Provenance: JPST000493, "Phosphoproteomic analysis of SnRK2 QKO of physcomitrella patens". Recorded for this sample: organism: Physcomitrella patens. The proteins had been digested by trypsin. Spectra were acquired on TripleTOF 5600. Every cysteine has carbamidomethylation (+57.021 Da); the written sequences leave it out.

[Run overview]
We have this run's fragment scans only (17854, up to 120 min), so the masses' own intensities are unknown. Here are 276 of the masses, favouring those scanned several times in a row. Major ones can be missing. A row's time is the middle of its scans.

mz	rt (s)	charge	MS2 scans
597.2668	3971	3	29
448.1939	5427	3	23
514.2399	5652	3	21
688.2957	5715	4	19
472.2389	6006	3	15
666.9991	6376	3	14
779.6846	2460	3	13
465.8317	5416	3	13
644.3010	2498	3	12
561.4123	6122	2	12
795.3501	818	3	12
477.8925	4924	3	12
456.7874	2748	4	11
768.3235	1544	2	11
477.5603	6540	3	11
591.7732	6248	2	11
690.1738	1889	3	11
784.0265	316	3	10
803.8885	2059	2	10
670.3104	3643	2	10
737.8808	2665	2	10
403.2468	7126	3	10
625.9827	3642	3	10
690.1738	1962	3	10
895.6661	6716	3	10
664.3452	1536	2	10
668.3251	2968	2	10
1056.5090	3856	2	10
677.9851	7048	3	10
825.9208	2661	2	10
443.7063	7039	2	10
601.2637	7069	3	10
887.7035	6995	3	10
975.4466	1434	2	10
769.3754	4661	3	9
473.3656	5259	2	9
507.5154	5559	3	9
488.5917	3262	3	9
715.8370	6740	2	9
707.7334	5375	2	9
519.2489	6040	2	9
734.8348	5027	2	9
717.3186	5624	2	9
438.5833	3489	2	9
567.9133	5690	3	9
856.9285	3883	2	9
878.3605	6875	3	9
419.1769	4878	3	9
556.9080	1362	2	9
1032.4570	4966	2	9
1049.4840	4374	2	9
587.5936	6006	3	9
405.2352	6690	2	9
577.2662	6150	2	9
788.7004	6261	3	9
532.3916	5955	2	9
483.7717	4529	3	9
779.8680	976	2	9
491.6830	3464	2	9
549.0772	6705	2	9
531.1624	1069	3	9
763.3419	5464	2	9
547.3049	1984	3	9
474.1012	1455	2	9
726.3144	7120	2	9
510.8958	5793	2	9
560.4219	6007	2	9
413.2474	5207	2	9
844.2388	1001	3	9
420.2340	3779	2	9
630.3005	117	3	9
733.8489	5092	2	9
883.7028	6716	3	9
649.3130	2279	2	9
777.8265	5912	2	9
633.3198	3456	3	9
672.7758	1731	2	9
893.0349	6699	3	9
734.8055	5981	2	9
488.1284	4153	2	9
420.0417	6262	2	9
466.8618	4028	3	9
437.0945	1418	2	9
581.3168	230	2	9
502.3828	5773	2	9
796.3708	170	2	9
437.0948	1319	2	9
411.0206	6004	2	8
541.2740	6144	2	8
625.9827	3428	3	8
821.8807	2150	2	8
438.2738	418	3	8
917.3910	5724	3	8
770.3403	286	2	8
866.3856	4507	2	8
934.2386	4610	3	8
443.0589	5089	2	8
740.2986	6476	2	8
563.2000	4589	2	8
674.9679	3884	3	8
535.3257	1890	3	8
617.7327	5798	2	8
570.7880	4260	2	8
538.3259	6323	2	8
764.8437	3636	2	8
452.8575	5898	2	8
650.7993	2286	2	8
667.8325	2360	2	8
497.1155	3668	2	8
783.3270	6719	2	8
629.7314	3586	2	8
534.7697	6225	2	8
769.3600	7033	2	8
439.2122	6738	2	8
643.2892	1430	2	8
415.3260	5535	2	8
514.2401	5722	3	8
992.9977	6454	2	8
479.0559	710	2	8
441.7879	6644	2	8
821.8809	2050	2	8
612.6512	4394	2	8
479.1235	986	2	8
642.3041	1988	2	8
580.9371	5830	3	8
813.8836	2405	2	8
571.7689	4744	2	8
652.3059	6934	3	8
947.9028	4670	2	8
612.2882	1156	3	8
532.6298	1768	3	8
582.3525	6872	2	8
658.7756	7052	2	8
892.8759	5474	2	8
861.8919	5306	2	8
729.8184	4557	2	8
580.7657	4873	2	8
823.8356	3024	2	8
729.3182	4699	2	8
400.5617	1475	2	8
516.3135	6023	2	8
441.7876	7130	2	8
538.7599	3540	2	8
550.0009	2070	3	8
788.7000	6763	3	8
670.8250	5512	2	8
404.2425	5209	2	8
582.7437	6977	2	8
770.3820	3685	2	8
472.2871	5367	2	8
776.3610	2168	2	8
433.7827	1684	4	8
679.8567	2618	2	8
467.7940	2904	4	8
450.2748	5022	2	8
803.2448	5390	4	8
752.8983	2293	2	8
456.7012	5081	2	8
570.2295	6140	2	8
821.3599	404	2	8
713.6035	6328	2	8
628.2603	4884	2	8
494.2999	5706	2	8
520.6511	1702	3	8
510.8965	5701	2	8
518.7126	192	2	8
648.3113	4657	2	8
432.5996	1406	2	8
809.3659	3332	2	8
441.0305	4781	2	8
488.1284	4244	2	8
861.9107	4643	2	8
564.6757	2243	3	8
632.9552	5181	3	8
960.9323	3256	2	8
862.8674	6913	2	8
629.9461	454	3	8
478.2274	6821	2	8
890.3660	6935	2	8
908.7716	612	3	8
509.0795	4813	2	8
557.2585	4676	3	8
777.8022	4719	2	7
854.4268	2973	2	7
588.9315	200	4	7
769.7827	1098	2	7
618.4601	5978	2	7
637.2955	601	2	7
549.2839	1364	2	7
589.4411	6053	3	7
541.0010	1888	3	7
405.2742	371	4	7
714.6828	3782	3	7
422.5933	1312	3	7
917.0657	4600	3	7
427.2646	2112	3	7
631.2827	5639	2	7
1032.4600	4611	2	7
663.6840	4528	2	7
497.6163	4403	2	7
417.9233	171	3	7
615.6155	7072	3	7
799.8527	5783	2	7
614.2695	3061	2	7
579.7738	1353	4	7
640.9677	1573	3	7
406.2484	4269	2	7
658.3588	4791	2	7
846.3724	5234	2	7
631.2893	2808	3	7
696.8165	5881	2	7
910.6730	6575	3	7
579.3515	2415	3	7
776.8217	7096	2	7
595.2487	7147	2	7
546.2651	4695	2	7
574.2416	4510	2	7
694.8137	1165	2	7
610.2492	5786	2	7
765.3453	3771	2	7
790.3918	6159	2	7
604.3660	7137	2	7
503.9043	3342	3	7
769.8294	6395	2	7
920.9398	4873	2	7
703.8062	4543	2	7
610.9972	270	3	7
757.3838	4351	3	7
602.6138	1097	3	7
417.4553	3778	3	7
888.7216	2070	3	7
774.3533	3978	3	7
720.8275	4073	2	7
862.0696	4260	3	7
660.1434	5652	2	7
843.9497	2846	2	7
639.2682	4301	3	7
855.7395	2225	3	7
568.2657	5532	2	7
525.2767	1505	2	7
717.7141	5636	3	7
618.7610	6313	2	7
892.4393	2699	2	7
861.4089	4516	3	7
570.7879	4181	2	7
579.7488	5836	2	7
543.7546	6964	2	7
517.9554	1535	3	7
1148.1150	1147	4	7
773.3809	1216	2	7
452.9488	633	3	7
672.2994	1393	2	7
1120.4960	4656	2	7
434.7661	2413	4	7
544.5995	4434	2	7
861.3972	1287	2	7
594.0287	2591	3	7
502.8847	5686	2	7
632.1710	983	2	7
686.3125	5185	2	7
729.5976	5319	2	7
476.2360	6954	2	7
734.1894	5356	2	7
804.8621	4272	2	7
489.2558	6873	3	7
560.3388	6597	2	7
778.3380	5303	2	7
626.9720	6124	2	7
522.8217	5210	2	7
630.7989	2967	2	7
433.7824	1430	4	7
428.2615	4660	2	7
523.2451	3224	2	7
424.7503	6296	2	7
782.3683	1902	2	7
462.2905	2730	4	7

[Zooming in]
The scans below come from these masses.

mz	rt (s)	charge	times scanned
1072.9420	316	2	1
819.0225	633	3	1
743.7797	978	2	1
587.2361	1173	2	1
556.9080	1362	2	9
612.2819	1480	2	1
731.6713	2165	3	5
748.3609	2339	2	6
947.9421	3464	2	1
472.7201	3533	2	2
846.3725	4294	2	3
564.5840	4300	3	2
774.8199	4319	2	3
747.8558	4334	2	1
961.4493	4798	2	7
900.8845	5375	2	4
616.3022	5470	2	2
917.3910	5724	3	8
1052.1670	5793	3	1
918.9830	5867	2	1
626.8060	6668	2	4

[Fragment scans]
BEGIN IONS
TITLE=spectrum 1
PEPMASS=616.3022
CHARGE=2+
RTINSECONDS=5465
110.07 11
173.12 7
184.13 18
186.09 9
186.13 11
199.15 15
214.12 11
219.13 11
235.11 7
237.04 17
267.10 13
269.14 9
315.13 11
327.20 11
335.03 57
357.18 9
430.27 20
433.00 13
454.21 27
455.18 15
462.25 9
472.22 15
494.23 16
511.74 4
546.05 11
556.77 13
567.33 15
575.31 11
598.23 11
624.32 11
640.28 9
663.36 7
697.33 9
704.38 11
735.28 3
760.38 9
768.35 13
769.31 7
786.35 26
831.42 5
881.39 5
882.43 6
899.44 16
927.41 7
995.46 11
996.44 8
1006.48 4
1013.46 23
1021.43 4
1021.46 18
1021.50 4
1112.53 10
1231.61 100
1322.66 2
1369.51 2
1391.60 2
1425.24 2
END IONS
Fragment matches:
219.13  y2 +VT
575.31  y5 +EIN
760.38  y7 +GQ
831.42  y8 +A
186.09  b2 +GQ
472.22  b5 +NTA
786.35  b8 +GQE
899.44  b9 +I
1013.46  b10 +N
1112.53  b11 +V
454.21  b5-H2O
769.31  b8-NH3
995.46  b10-H2O
996.44  b10-NH3
327.20  INV internal
357.18  EIN internal
Ranked matches:
- GQNTAGQEINVT [99%]

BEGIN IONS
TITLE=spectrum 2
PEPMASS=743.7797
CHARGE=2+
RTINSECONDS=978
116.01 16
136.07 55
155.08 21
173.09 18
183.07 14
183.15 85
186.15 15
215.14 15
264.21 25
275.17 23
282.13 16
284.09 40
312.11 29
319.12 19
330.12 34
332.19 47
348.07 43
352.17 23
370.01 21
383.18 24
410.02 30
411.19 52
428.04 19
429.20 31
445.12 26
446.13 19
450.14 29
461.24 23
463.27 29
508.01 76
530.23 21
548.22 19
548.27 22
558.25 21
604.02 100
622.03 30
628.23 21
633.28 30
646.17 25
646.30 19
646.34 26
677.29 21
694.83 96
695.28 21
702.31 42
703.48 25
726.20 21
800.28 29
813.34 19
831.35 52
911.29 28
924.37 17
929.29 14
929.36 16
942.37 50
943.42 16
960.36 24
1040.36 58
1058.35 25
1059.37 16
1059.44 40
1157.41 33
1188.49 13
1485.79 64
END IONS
Fragment matches:
275.17  y2 +QK
332.19  y3 +G
461.24  y4 +E
633.28  y6 +GD
800.28  y7 +S[Phospho]
1058.35  y9 +EE
1157.41  y10 +V
330.12  b3 +EAE
429.20  b4 +V
558.25  b5 +E
911.29  b8 +ES[Phospho]G
702.31  y7-H3PO4
831.35  y8-H3PO4
1040.36  y9-H2O
1059.44  y10-H3PO4
530.23  y10-H3PO4^2+
1188.49  y11-H3PO4
411.19  b4-H2O
813.34  b8-H3PO4
173.09  a2
Ranked matches:
- EAEVEES[Phospho]GDEGQK [99%]

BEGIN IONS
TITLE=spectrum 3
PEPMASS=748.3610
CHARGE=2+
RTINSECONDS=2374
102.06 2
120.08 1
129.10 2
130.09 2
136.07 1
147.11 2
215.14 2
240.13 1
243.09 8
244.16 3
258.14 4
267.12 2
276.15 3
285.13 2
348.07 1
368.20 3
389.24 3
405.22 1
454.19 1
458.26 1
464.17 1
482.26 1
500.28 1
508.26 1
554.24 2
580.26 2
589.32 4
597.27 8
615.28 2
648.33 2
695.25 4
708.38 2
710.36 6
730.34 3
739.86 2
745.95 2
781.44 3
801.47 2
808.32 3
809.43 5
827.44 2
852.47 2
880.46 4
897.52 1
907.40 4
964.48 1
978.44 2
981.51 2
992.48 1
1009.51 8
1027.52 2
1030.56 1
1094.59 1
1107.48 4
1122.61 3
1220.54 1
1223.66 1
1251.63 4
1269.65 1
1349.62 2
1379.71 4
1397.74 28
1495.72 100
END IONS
Fragment matches:
147.11  y1 +K
276.15  y2 +E
389.24  y3 +L
589.32  y5 +AE
801.47  y7 +LV
695.25  b6
808.32  b7 +L
907.40  b8 +V
978.44  b9 +A
1107.48  b10 +E
554.24  b10^2+
1349.62  b12 +LE
129.10  y1-H2O
258.14  y2-H2O
500.28  y4-H2O
368.20  b4-H3PO4
597.27  b6-H3PO4
710.36  b7-H3PO4
809.43  b8-H3PO4
405.22  b8-H3PO4^2+
880.46  b9-H3PO4
1009.51  b10-H3PO4
1251.63  b12-H3PO4
1495.72  precursor
102.06  immonium E
Ranked matches:
- RAAS[Phospho]NDLVAELEK [99%]

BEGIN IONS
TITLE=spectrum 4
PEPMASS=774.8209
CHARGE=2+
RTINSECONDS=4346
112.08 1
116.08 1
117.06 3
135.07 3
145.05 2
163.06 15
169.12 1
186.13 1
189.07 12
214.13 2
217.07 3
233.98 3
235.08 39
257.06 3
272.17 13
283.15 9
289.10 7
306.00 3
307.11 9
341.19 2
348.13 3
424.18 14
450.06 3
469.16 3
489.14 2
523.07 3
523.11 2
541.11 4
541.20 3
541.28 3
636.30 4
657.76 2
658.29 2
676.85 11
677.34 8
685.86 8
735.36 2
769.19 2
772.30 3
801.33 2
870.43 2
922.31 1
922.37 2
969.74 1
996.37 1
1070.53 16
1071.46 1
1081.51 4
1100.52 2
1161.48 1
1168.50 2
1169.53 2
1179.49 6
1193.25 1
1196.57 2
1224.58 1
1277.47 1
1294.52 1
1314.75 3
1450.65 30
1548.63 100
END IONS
Fragment matches:
272.17  y2 +PR
801.33  y7
1071.46  y10 +VGN
1168.50  y11 +P
214.13  b2 +RG
1277.47  b12
341.19  y3-H3PO4
1070.53  y11-H3PO4
283.15  b3-H3PO4
870.43  b9-H3PO4
1179.49  b12-H3PO4
186.13  a2
1548.63  precursor
Ranked matches:
- RGS[Phospho]PVGNGYAAS[Phospho]PR [90%]

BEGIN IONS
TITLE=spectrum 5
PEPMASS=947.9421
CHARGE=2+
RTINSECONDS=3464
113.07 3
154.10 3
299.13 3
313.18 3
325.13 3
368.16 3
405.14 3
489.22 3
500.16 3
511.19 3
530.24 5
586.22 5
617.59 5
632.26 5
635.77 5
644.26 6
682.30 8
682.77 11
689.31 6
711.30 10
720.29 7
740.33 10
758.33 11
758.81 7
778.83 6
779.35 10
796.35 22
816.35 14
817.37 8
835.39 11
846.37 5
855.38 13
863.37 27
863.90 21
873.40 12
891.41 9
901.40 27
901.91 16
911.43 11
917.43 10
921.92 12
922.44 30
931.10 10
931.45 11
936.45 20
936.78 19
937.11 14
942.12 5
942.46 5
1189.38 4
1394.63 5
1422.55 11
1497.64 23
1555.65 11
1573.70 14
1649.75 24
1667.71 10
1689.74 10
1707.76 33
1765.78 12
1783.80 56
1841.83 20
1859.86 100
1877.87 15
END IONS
Fragment matches: -
Ranked matches: unassigned

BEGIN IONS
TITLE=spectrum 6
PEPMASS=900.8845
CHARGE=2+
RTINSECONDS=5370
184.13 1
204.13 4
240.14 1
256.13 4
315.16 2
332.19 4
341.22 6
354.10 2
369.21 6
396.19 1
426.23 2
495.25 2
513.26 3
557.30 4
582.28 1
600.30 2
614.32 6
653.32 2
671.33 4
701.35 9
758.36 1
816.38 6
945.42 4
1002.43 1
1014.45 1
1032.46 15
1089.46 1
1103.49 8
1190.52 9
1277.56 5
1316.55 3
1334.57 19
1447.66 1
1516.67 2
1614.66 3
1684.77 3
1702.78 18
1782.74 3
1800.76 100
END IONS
Fragment matches:
204.13  y2 +GK
332.19  y3 +Q
557.30  y5 +PQ
614.32  y6 +G
701.35  y7 +S
816.38  y8 +D
945.42  y9 +E
1032.46  y10 +S
1103.49  y11 +A
1190.52  y12 +S
1277.56  y13 +S
1334.57  y14 +G
1447.66  y15 +L
1614.66  y16 +S[Phospho]
354.10  b3 +SVS[Phospho]
315.16  y3-NH3
1014.45  y10-H2O
1316.55  y14-H2O
1516.67  y16-H3PO4
256.13  b3-H3PO4
369.21  b4-H3PO4
426.23  b5-H3PO4
513.26  b6-H3PO4
600.30  b7-H3PO4
671.33  b8-H3PO4
758.36  b9-H3PO4
1002.43  b11-H3PO4
1089.46  b12-H3PO4
1800.76  precursor
Ranked matches:
- SVS[Phospho]LGSSASEDSGPQQGK [85%]
- S[Phospho]VSLGSSASEDSGPQQGK [10%]
Same sequence; the site is what is uncertain.

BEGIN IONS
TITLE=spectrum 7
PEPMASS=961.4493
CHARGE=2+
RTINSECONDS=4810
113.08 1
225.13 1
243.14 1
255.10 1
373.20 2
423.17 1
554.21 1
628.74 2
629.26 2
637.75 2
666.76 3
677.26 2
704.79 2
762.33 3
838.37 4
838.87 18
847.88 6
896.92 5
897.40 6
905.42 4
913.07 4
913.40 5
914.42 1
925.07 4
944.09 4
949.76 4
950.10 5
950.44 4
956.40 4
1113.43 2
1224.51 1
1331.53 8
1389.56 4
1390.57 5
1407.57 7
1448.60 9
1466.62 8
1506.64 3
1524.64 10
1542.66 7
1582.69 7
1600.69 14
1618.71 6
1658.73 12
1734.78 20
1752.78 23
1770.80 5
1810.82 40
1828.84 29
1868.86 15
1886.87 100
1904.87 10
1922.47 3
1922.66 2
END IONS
Fragment matches: -
Ranked matches: unidentified

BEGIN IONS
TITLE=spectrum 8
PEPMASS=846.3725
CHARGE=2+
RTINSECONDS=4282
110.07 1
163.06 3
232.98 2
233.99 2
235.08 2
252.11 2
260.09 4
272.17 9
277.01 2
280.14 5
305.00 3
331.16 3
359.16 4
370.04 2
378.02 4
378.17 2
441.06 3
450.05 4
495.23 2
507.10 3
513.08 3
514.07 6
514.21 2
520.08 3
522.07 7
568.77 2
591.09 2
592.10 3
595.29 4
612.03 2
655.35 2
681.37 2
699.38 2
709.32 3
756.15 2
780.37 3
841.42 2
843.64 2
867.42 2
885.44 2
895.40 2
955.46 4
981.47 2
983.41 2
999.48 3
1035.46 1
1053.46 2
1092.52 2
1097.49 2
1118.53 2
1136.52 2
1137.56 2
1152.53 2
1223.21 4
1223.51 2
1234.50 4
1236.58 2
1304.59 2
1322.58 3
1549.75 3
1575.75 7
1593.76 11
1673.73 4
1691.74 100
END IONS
Fragment matches:
272.17  y2 +PR
983.41  y9
1234.50  y11 +HN
260.09  b3 +SGD
359.16  b4 +V
595.29  b6 +VH
709.32  b7 +N
780.37  b8 +A
895.40  b9 +D
1053.46  b11 +GT
1152.53  b12 +V
699.38  y7-H3PO4
885.44  y9-H3PO4
999.48  y10-H3PO4
568.77  y11-H3PO4^2+
1035.46  b11-H2O
1322.58  b14-H3PO4
331.16  a4
1691.74  precursor
110.07  immonium H
Ranked matches:
- SGDVVHNADGTVTS[Phospho]PR [90%]
- SGDVVHNADGTVT[Phospho]SPR [10%]
Same sequence; the site is what is uncertain.

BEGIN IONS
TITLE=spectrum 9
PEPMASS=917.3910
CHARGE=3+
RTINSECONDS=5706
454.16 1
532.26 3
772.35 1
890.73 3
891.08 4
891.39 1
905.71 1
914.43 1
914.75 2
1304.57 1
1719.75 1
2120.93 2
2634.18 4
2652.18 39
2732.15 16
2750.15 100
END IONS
Fragment matches:
2750.15  precursor
Ranked matches:
- NADAGPSQPQATGSM[Oxidation]EPGPFHVDS[Phospho]TR [20%]
- NADAGPSQPQATGSM[Oxidation]EPGPFHVDST[Phospho]R [10%]
- NADAGPSQPQATGS[Phospho]M[Oxidation]EPGPFHVDSTR [5%]
- NADAGPS[Phospho]QPQATGSM[Oxidation]EPGPFHVDSTR [5%]
- other [60%]
Same sequence; the site is what is uncertain.

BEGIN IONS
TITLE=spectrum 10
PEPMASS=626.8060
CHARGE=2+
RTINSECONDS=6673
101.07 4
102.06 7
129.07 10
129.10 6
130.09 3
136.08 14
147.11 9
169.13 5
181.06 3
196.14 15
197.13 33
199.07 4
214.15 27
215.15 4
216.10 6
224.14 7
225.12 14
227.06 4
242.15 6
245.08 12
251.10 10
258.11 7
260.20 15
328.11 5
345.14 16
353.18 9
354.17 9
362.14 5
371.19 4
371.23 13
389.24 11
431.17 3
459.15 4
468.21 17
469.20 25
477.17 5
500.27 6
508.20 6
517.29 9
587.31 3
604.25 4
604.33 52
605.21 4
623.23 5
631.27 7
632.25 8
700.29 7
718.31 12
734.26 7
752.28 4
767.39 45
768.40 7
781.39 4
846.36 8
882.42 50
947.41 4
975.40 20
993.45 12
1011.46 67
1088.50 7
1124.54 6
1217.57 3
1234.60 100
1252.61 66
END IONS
Fragment matches:
147.11  y1 +K
260.20  y2 +I
389.24  y3 +E
517.29  y4 +Q
604.33  y5 +S
767.39  y6 +Y
882.42  y7 +D
1011.46  y8 +E
1124.54  y9 +I
242.15  b2 +QI
371.19  b3 +E
129.10  y1-H2O
130.09  y1-NH3
371.23  y3-H2O
500.27  y4-NH3
587.31  y5-NH3
993.45  y8-H2O
224.14  b2-H2O
225.12  b2-NH3
353.18  b3-H2O
354.17  b3-NH3
468.21  b4-H2O
469.20  b4-NH3
631.27  b5-H2O
632.25  b5-NH3
718.31  b6-H2O
846.36  b7-H2O
975.40  b8-H2O
1088.50  b9-H2O
101.07  a1
214.15  a2
1252.61  precursor
216.10  SQ internal
227.06  ED-H2O internal
245.08  ED internal
251.10  YS internal
345.14  SQE internal
508.20  YSQE internal
102.06  immonium E
136.08  immonium Y
Ranked matches:
- QIEDYSQEIK [99%]

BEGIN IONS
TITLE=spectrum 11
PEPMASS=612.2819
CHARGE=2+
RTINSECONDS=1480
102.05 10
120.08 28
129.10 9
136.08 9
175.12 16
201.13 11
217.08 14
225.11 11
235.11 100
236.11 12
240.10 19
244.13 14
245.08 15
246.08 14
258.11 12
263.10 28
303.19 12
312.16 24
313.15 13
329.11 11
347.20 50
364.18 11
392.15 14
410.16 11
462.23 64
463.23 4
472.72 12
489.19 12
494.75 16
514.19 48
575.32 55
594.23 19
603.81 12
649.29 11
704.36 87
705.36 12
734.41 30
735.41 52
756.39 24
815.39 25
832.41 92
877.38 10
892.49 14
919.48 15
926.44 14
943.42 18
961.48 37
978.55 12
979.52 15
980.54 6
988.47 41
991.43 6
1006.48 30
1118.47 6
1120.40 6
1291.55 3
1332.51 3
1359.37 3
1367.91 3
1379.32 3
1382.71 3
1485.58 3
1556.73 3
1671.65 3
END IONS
Fragment matches:
175.12  y1 +R
347.20  y3 +TA
462.23  y4 +D
575.32  y5 +L
704.36  y6 +E
832.41  y7 +Q
961.48  y8 +E
263.10  b2 +DF
392.15  b3 +E
877.38  b7
815.39  y7-NH3
472.72  y8-NH3^2+
235.11  a2
102.05  immonium E
120.08  immonium F
Ranked matches:
- DFEQELDTAR [99%]

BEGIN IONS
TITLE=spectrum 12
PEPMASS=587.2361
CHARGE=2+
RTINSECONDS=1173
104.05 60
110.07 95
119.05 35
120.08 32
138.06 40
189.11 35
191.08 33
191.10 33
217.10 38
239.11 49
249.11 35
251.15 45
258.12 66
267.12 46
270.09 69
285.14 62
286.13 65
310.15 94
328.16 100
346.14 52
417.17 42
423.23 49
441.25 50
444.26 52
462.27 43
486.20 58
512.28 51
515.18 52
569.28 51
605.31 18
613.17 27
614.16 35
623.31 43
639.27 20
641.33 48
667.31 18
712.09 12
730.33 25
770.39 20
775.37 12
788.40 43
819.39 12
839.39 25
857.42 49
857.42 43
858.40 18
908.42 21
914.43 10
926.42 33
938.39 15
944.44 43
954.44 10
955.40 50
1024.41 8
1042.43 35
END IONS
Fragment matches:
191.10  y2 +TA
328.16  y3 +H
441.25  y4 +L
512.28  y5 +A
641.33  y6 +E
788.40  y7 +F
955.40  y8 +S[Phospho]
1042.43  y9 +S
310.15  y3-H2O
423.23  y4-H2O
623.31  y6-H2O
770.39  y7-H2O
857.42  y8-H3PO4
944.44  y9-H3PO4
1024.41  y9-H2O
251.15  LH internal
104.05  immonium M
110.07  immonium H
120.08  immonium F
Ranked matches:
- MSS[Phospho]FEALHTA [90%]
- MS[Phospho]SFEALHTA [10%]
Same sequence; the site is what is uncertain.

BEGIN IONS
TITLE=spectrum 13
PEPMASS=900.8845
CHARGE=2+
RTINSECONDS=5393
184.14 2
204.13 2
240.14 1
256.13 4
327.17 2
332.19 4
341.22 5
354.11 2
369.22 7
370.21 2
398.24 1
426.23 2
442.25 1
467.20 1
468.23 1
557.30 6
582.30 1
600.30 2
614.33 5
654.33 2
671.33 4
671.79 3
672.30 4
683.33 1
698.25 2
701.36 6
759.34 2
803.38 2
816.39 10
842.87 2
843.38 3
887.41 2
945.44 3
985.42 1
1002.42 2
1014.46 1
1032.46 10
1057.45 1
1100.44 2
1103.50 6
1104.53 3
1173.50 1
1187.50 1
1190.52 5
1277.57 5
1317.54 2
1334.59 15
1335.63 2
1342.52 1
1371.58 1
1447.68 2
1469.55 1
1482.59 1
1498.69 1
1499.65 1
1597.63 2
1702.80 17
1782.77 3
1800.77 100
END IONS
Same precursor as scan 6 and at about the same time. A modification may sit on another residue here, which would move the fragments between the two sites. The peaks in common include that scan's y8, y9, y10, y11, y12, y13, y14 and y15.
Fragment matches:
204.13  y2 +GK
332.19  y3 +Q
557.30  y5 +PQ
614.33  y6 +G
701.36  y7 +S
816.39  y8 +D
945.44  y9 +E
1032.46  y10 +S
1103.50  y11 +A
1190.52  y12 +S
1277.57  y13 +S
1334.59  y14 +G
1447.68  y15 +L
354.11  b3 +S[Phospho]VS
467.20  b4 +L
1597.63  b16
1014.46  y10-H2O
1173.50  y12-NH3
1317.54  y14-NH3
759.34  y16-NH3^2+
256.13  b3-H3PO4
369.22  b4-H3PO4
426.23  b5-H3PO4
600.30  b7-H3PO4
671.33  b8-H3PO4
887.41  b10-H3PO4
1371.58  b15-H3PO4
1499.65  b16-H3PO4
1800.77  precursor
Ranked matches:
- S[Phospho]VSLGSSASEDSGPQQGK [75%]
- SVS[Phospho]LGSSASEDSGPQQGK [20%]
Same sequence; the site is what is uncertain.

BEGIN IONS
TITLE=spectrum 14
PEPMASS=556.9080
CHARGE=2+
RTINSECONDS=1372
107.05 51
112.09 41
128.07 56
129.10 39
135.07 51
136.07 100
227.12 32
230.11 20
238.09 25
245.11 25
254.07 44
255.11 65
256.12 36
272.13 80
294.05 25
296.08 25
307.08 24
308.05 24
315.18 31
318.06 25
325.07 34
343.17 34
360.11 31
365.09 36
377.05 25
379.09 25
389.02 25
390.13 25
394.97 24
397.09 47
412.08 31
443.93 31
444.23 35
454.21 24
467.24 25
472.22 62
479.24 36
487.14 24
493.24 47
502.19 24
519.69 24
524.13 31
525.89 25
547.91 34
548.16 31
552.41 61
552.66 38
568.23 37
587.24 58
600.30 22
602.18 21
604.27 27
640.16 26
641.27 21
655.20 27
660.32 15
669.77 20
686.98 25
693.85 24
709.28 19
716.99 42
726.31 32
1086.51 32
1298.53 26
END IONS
Fragment matches: -
Ranked matches: not identified

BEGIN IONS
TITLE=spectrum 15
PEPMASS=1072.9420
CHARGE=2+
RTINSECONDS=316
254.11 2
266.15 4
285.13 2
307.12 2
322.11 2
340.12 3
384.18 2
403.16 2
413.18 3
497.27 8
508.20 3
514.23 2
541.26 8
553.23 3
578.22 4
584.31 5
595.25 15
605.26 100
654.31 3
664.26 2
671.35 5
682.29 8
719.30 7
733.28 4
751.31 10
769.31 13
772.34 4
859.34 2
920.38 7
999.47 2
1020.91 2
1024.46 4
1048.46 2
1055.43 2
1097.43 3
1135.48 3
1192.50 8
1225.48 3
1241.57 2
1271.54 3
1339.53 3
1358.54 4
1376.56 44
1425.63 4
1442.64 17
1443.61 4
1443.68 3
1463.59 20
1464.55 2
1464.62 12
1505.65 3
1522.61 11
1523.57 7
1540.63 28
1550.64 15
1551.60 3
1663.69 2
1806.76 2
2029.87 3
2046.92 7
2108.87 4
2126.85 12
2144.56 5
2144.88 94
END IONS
Fragment matches:
340.12  y3 +M[Oxidation]SS
508.20  y5 +PA
605.26  y6 +P
719.30  y7 +N
920.38  y9 +NS
1135.48  y12 +SGA
1192.50  y13 +G
1376.56  y15 +PS
1463.59  y16 +S
1550.64  y17 +S
1663.69  y18 +L
595.25  b5
682.29  b6 +S
769.31  b7 +S
1097.43  b11
1339.53  b14 +GAN
1540.63  b16 +SN
322.11  y3-H2O
541.26  y6-CH4SO
1358.54  y15-H2O
497.27  b5-H3PO4
578.22  b5-NH3
584.31  b6-H3PO4
664.26  b6-H2O
751.31  b7-H2O
999.47  b11-H3PO4
1241.57  b14-H3PO4
1442.64  b16-H3PO4
1522.61  b16-H2O
1523.57  b16-NH3
2144.88  precursor
403.16  PAM[Oxidation]S internal
413.18  NSNP internal
Ranked matches:
- SLS[Phospho]NLSSPSGSGANSNPPAM[Oxidation]SS [65%]
- S[Phospho]LSNLSSPSGSGANSNPPAM[Oxidation]SS [30%]
Same sequence; the site is what is uncertain.

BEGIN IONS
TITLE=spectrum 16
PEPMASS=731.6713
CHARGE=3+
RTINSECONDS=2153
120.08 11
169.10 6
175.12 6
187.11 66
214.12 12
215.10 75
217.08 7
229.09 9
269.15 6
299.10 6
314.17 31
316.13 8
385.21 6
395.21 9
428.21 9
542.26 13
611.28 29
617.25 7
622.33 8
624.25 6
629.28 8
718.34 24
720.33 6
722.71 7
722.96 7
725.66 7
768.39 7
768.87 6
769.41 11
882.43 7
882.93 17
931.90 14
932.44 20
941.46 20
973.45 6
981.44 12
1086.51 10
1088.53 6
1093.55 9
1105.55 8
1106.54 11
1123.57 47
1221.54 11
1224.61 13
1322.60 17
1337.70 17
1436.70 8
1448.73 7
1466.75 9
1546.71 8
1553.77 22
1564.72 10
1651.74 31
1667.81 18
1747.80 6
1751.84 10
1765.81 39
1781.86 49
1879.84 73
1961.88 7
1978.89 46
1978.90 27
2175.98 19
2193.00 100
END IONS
Fragment matches: -
Ranked matches: none found

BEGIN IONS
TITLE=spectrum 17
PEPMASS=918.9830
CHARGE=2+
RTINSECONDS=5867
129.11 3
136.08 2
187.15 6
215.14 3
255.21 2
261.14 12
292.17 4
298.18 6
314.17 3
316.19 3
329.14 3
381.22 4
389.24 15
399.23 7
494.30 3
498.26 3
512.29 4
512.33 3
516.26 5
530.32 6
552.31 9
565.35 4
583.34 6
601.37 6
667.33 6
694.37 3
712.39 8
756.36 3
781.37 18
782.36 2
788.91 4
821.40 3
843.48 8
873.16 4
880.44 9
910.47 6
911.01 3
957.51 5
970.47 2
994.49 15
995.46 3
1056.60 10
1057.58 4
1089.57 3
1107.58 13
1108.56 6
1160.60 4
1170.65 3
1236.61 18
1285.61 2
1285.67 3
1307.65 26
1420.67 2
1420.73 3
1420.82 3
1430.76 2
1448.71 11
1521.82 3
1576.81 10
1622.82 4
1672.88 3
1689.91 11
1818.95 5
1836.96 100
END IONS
Fragment matches:
261.14  y2 +LE
389.24  y3 +K
552.31  y4 +Y
667.33  y5 +D
781.37  y6 +N
880.44  y7 +V
994.49  y8 +N
1107.58  y9 +L
1236.61  y10 +E
1307.65  y11 +A
1420.73  y12 +L
1622.82  y14 +TT
215.14  b2 +TL
316.19  b3 +T
530.32  b5 +TL
601.37  b6 +A
843.48  b8 +EL
957.51  b9 +N
1056.60  b10 +V
1170.65  b11 +N
1285.67  b12 +D
1448.71  b13 +Y
1576.81  b14 +K
788.91  b14^2+
1689.91  b15 +L
1089.57  y9-H2O
298.18  b3-H2O
399.23  b4-H2O
583.34  b6-H2O
712.39  b7-H2O
1672.88  b15-NH3
187.15  a2
910.47  precursor-NH3^2+
1836.96  precursor
329.14  VND internal
136.08  immonium Y
Ranked matches:
- TLTTLAELNVNDYKLE [99%]

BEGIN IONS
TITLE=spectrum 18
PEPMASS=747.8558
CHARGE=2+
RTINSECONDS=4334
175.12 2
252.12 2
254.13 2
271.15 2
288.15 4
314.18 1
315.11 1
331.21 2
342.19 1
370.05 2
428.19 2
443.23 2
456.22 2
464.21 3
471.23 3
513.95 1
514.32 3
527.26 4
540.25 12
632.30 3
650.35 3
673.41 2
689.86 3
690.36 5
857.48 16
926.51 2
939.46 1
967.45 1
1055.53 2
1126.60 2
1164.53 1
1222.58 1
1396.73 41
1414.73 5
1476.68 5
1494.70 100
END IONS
Fragment matches:
331.21  y3 +VGR
673.41  y7
857.48  y9 +PS
271.15  b2 +NR
342.19  b3 +A
471.23  b4 +E
1164.53  b11
632.30  b12^2+ +V
314.18  y3-NH3
926.51  y10-H3PO4
1055.53  y11-H3PO4
1126.60  y12-H3PO4
254.13  b2-NH3
540.25  b5-H3PO4
967.45  b10-H3PO4
443.23  a4
1494.70  precursor
Ranked matches:
- NRAES[Phospho]PSGSVVVGR [99%]

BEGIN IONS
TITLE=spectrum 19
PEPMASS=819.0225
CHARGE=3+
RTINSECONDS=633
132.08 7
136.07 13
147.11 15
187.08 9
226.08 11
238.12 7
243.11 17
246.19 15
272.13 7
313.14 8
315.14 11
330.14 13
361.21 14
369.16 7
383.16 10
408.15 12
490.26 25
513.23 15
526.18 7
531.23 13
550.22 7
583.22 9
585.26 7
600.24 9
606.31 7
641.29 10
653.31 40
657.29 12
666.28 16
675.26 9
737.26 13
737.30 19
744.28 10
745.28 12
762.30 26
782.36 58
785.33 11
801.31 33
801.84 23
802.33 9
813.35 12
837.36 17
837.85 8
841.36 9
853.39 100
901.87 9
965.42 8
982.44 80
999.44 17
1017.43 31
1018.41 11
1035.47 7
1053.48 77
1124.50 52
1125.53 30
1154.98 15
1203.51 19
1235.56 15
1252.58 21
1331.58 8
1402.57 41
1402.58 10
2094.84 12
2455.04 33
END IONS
Fragment matches:
147.11  y1 +K
361.21  y3 +DV
490.26  y4 +E
653.31  y5 +Y
782.36  y6 +E
853.39  y7 +A
982.44  y8 +E
1053.48  y9 +A
1124.50  y10 +A
1252.58  y11 +Q
243.11  b2 +NQ
330.14  b3 +S
531.23  b6 +GGS
675.26  b8 +SG
762.30  b9 +S
1017.43  b12 +GPT
1203.51  b14 +GE
1402.58  b16 +QA
2094.84  b22
383.16  y6-NH3^2+
965.42  y8-NH3
1035.47  y9-H2O
1235.56  y11-NH3
226.08  b2-NH3
600.24  b7-H2O
744.28  b9-H2O
745.28  b9-NH3
801.31  b10-H2O
813.35  precursor-NH3^3+
2455.04  precursor
136.07  immonium Y
Ranked matches:
- NQSGGSSGSGPTGEQAAEAEYEDVK [99%]

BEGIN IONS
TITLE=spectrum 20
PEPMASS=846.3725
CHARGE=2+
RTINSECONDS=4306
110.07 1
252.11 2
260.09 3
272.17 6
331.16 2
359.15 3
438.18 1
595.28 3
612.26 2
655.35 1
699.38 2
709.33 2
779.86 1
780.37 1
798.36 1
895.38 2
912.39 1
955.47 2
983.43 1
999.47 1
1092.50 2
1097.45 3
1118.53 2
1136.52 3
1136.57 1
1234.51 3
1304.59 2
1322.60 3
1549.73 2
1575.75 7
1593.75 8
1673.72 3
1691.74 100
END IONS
Same precursor as scan 8 and at about the same time. Recurring here: that scan's b4, b6, b7, b8, b9, y2, y9 and y11.
Fragment matches:
272.17  y2 +PR
912.39  y8
983.43  y9 +A
1097.45  y10 +N
1234.51  y11 +H
260.09  b3 +SGD
359.15  b4 +V
595.28  b6 +VH
709.33  b7 +N
780.37  b8 +A
895.38  b9 +D
699.38  y7-H3PO4
999.47  y10-H3PO4
1322.60  b14-H3PO4
331.16  a4
1691.74  precursor
110.07  immonium H
Ranked matches:
- SGDVVHNADGTVTS[Phospho]PR [85%]
- SGDVVHNADGT[Phospho]VTSPR [5%]
- SGDVVHNADGTVT[Phospho]SPR [5%]
Same sequence; the site is what is uncertain.

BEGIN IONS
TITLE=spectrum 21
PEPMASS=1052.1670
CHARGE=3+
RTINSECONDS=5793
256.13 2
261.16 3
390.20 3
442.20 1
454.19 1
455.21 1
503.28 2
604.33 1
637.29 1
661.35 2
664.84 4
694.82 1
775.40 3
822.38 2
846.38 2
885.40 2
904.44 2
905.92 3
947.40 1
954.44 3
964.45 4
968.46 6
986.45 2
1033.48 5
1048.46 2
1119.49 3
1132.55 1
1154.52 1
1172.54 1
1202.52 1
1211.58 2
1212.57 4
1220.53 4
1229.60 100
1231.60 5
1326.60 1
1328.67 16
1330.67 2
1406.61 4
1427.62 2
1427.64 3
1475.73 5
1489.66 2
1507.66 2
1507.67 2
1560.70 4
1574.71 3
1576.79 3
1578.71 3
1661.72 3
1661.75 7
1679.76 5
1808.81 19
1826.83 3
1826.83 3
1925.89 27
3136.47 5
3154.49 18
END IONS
Fragment matches:
261.16  y2 +NK
390.20  y3 +E
503.28  y4 +L
604.33  y5 +T
661.35  y6 +G
775.40  y7 +N
904.44  y8 +E
1033.48  y9 +E
1132.55  y10 +V
1229.60  y11 +P
1328.67  y12 +V
664.84  y12^2+
1475.73  y13 +F
1576.79  y14 +T
846.38  b9
947.40  b10 +T
1048.46  b11 +T
1119.49  b12 +A
1220.53  b13 +T
1406.61  b14 +W
1507.67  b15 +T
1578.71  b16 +A
1679.76  b17 +T
1826.83  b18 +F
1925.89  b19 +V
1211.58  y11-H2O
1212.57  y11-NH3
1326.60  y25-NH3^2+
1202.52  b13-H2O
1489.66  b15-H2O
1560.70  b16-H2O
1661.75  b17-H2O
1808.81  b18-H2O
3154.49  precursor
454.19  PGPSD internal
455.21  PVEE internal
Ranked matches:
- YAPGPSDGTTTATWTATFVPVEENGTLENK [99%]

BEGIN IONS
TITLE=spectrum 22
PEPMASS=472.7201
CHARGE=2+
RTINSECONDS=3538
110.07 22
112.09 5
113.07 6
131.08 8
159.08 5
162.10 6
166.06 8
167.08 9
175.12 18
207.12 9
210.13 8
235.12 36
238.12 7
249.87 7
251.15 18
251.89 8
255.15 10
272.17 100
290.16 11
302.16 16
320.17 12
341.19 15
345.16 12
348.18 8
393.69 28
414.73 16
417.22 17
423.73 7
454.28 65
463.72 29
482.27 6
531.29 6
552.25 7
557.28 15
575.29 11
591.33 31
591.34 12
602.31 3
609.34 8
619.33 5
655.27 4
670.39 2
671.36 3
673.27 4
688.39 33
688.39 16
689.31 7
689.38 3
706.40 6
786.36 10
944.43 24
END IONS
Fragment matches:
175.12  y1 +R
272.17  y2 +P
552.25  y4 +LS[Phospho]
689.31  y5 +H
345.16  y5^2+
786.36  y6 +P
393.69  y6^2+
159.08  b2 +GT
673.27  b6
255.15  y2-NH3
341.19  y3-H3PO4
454.28  y4-H3PO4
591.34  y5-H3PO4
688.39  y6-H3PO4
238.12  b3-H2O
575.29  b6-H3PO4
655.27  b6-H2O
131.08  a2
423.73  precursor-H3PO4^2+
463.72  precursor-H2O^2+
944.43  precursor
207.12  PH-CO internal
235.12  PH internal
251.15  HL internal
110.07  immonium H
112.09  immonium R-NH3
Ranked matches:
- GTPHLS[Phospho]PR [99%]

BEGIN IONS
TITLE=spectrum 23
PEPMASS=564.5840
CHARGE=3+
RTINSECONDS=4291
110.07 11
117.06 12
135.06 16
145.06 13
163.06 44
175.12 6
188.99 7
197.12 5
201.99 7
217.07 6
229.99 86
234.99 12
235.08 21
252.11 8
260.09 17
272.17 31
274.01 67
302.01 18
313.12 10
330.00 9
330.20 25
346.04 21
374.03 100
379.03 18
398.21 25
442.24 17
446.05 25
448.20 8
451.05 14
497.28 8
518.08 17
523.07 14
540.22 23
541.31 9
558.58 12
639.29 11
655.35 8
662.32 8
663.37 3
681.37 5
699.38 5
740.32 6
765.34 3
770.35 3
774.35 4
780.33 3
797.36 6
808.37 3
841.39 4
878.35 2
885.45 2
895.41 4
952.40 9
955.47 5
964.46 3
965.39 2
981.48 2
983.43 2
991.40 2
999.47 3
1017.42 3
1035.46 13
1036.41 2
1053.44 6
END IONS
The same neutral mass as scan 8, at another charge and at about the same time. Recurring here: scan 8's b3, b9, b11, y2 and y9.
Fragment matches:
175.12  y1 +R
272.17  y2 +P
540.22  y4 +TS[Phospho]
639.29  y5 +V
797.36  y7 +GT
983.43  y9 +AD
774.35  y14^2+
145.06  b2 +SG
260.09  b3 +D
895.41  b9
448.20  b9^2+
952.40  b10 +G
1053.44  b11 +T
442.24  y4-H3PO4
541.31  y5-H3PO4
699.38  y7-H3PO4
780.33  y7-NH3
885.45  y9-H3PO4
999.47  y10-H3PO4
765.34  y14-H2O^2+
878.35  b9-NH3
1035.46  b11-H2O
1036.41  b11-NH3
558.58  precursor-H2O^3+
110.07  immonium H
Ranked matches:
- SGDVVHNADGTVTS[Phospho]PR [85%]
- SGDVVHNADGTVT[Phospho]SPR [10%]
Same sequence; the site is what is uncertain.

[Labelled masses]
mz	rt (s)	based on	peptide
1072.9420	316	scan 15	SLS[Phospho]NLSSPSGSGANSNPPAM[Oxidation]SS (site uncertain)
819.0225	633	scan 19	NQSGGSSGSGPTGEQAAEAEYEDVK
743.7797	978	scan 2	EAEVEES[Phospho]GDEGQK
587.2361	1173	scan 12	MSS[Phospho]FEALHTA (site uncertain)
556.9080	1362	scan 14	not assigned
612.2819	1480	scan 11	DFEQELDTAR
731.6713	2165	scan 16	not assigned
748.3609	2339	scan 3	RAAS[Phospho]NDLVAELEK
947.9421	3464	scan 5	not assigned
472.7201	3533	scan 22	GTPHLS[Phospho]PR
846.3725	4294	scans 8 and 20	SGDVVHNADGTVTS[Phospho]PR (site uncertain)
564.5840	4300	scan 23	SGDVVHNADGTVTS[Phospho]PR (site uncertain)
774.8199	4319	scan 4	RGS[Phospho]PVGNGYAAS[Phospho]PR
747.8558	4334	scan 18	NRAES[Phospho]PSGSVVVGR
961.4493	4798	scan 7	not assigned
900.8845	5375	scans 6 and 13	SVS[Phospho]LGSSASEDSGPQQGK (site uncertain)
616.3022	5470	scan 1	GQNTAGQEINVT
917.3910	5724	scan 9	NADAGPSQPQATGSM[Oxidation]EPGPFHVDS[Phospho]TR (only a guess)
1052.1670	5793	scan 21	YAPGPSDGTTTATWTATFVPVEENGTLENK
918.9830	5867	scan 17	TLTTLAELNVNDYKLE
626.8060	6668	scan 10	QIEDYSQEIK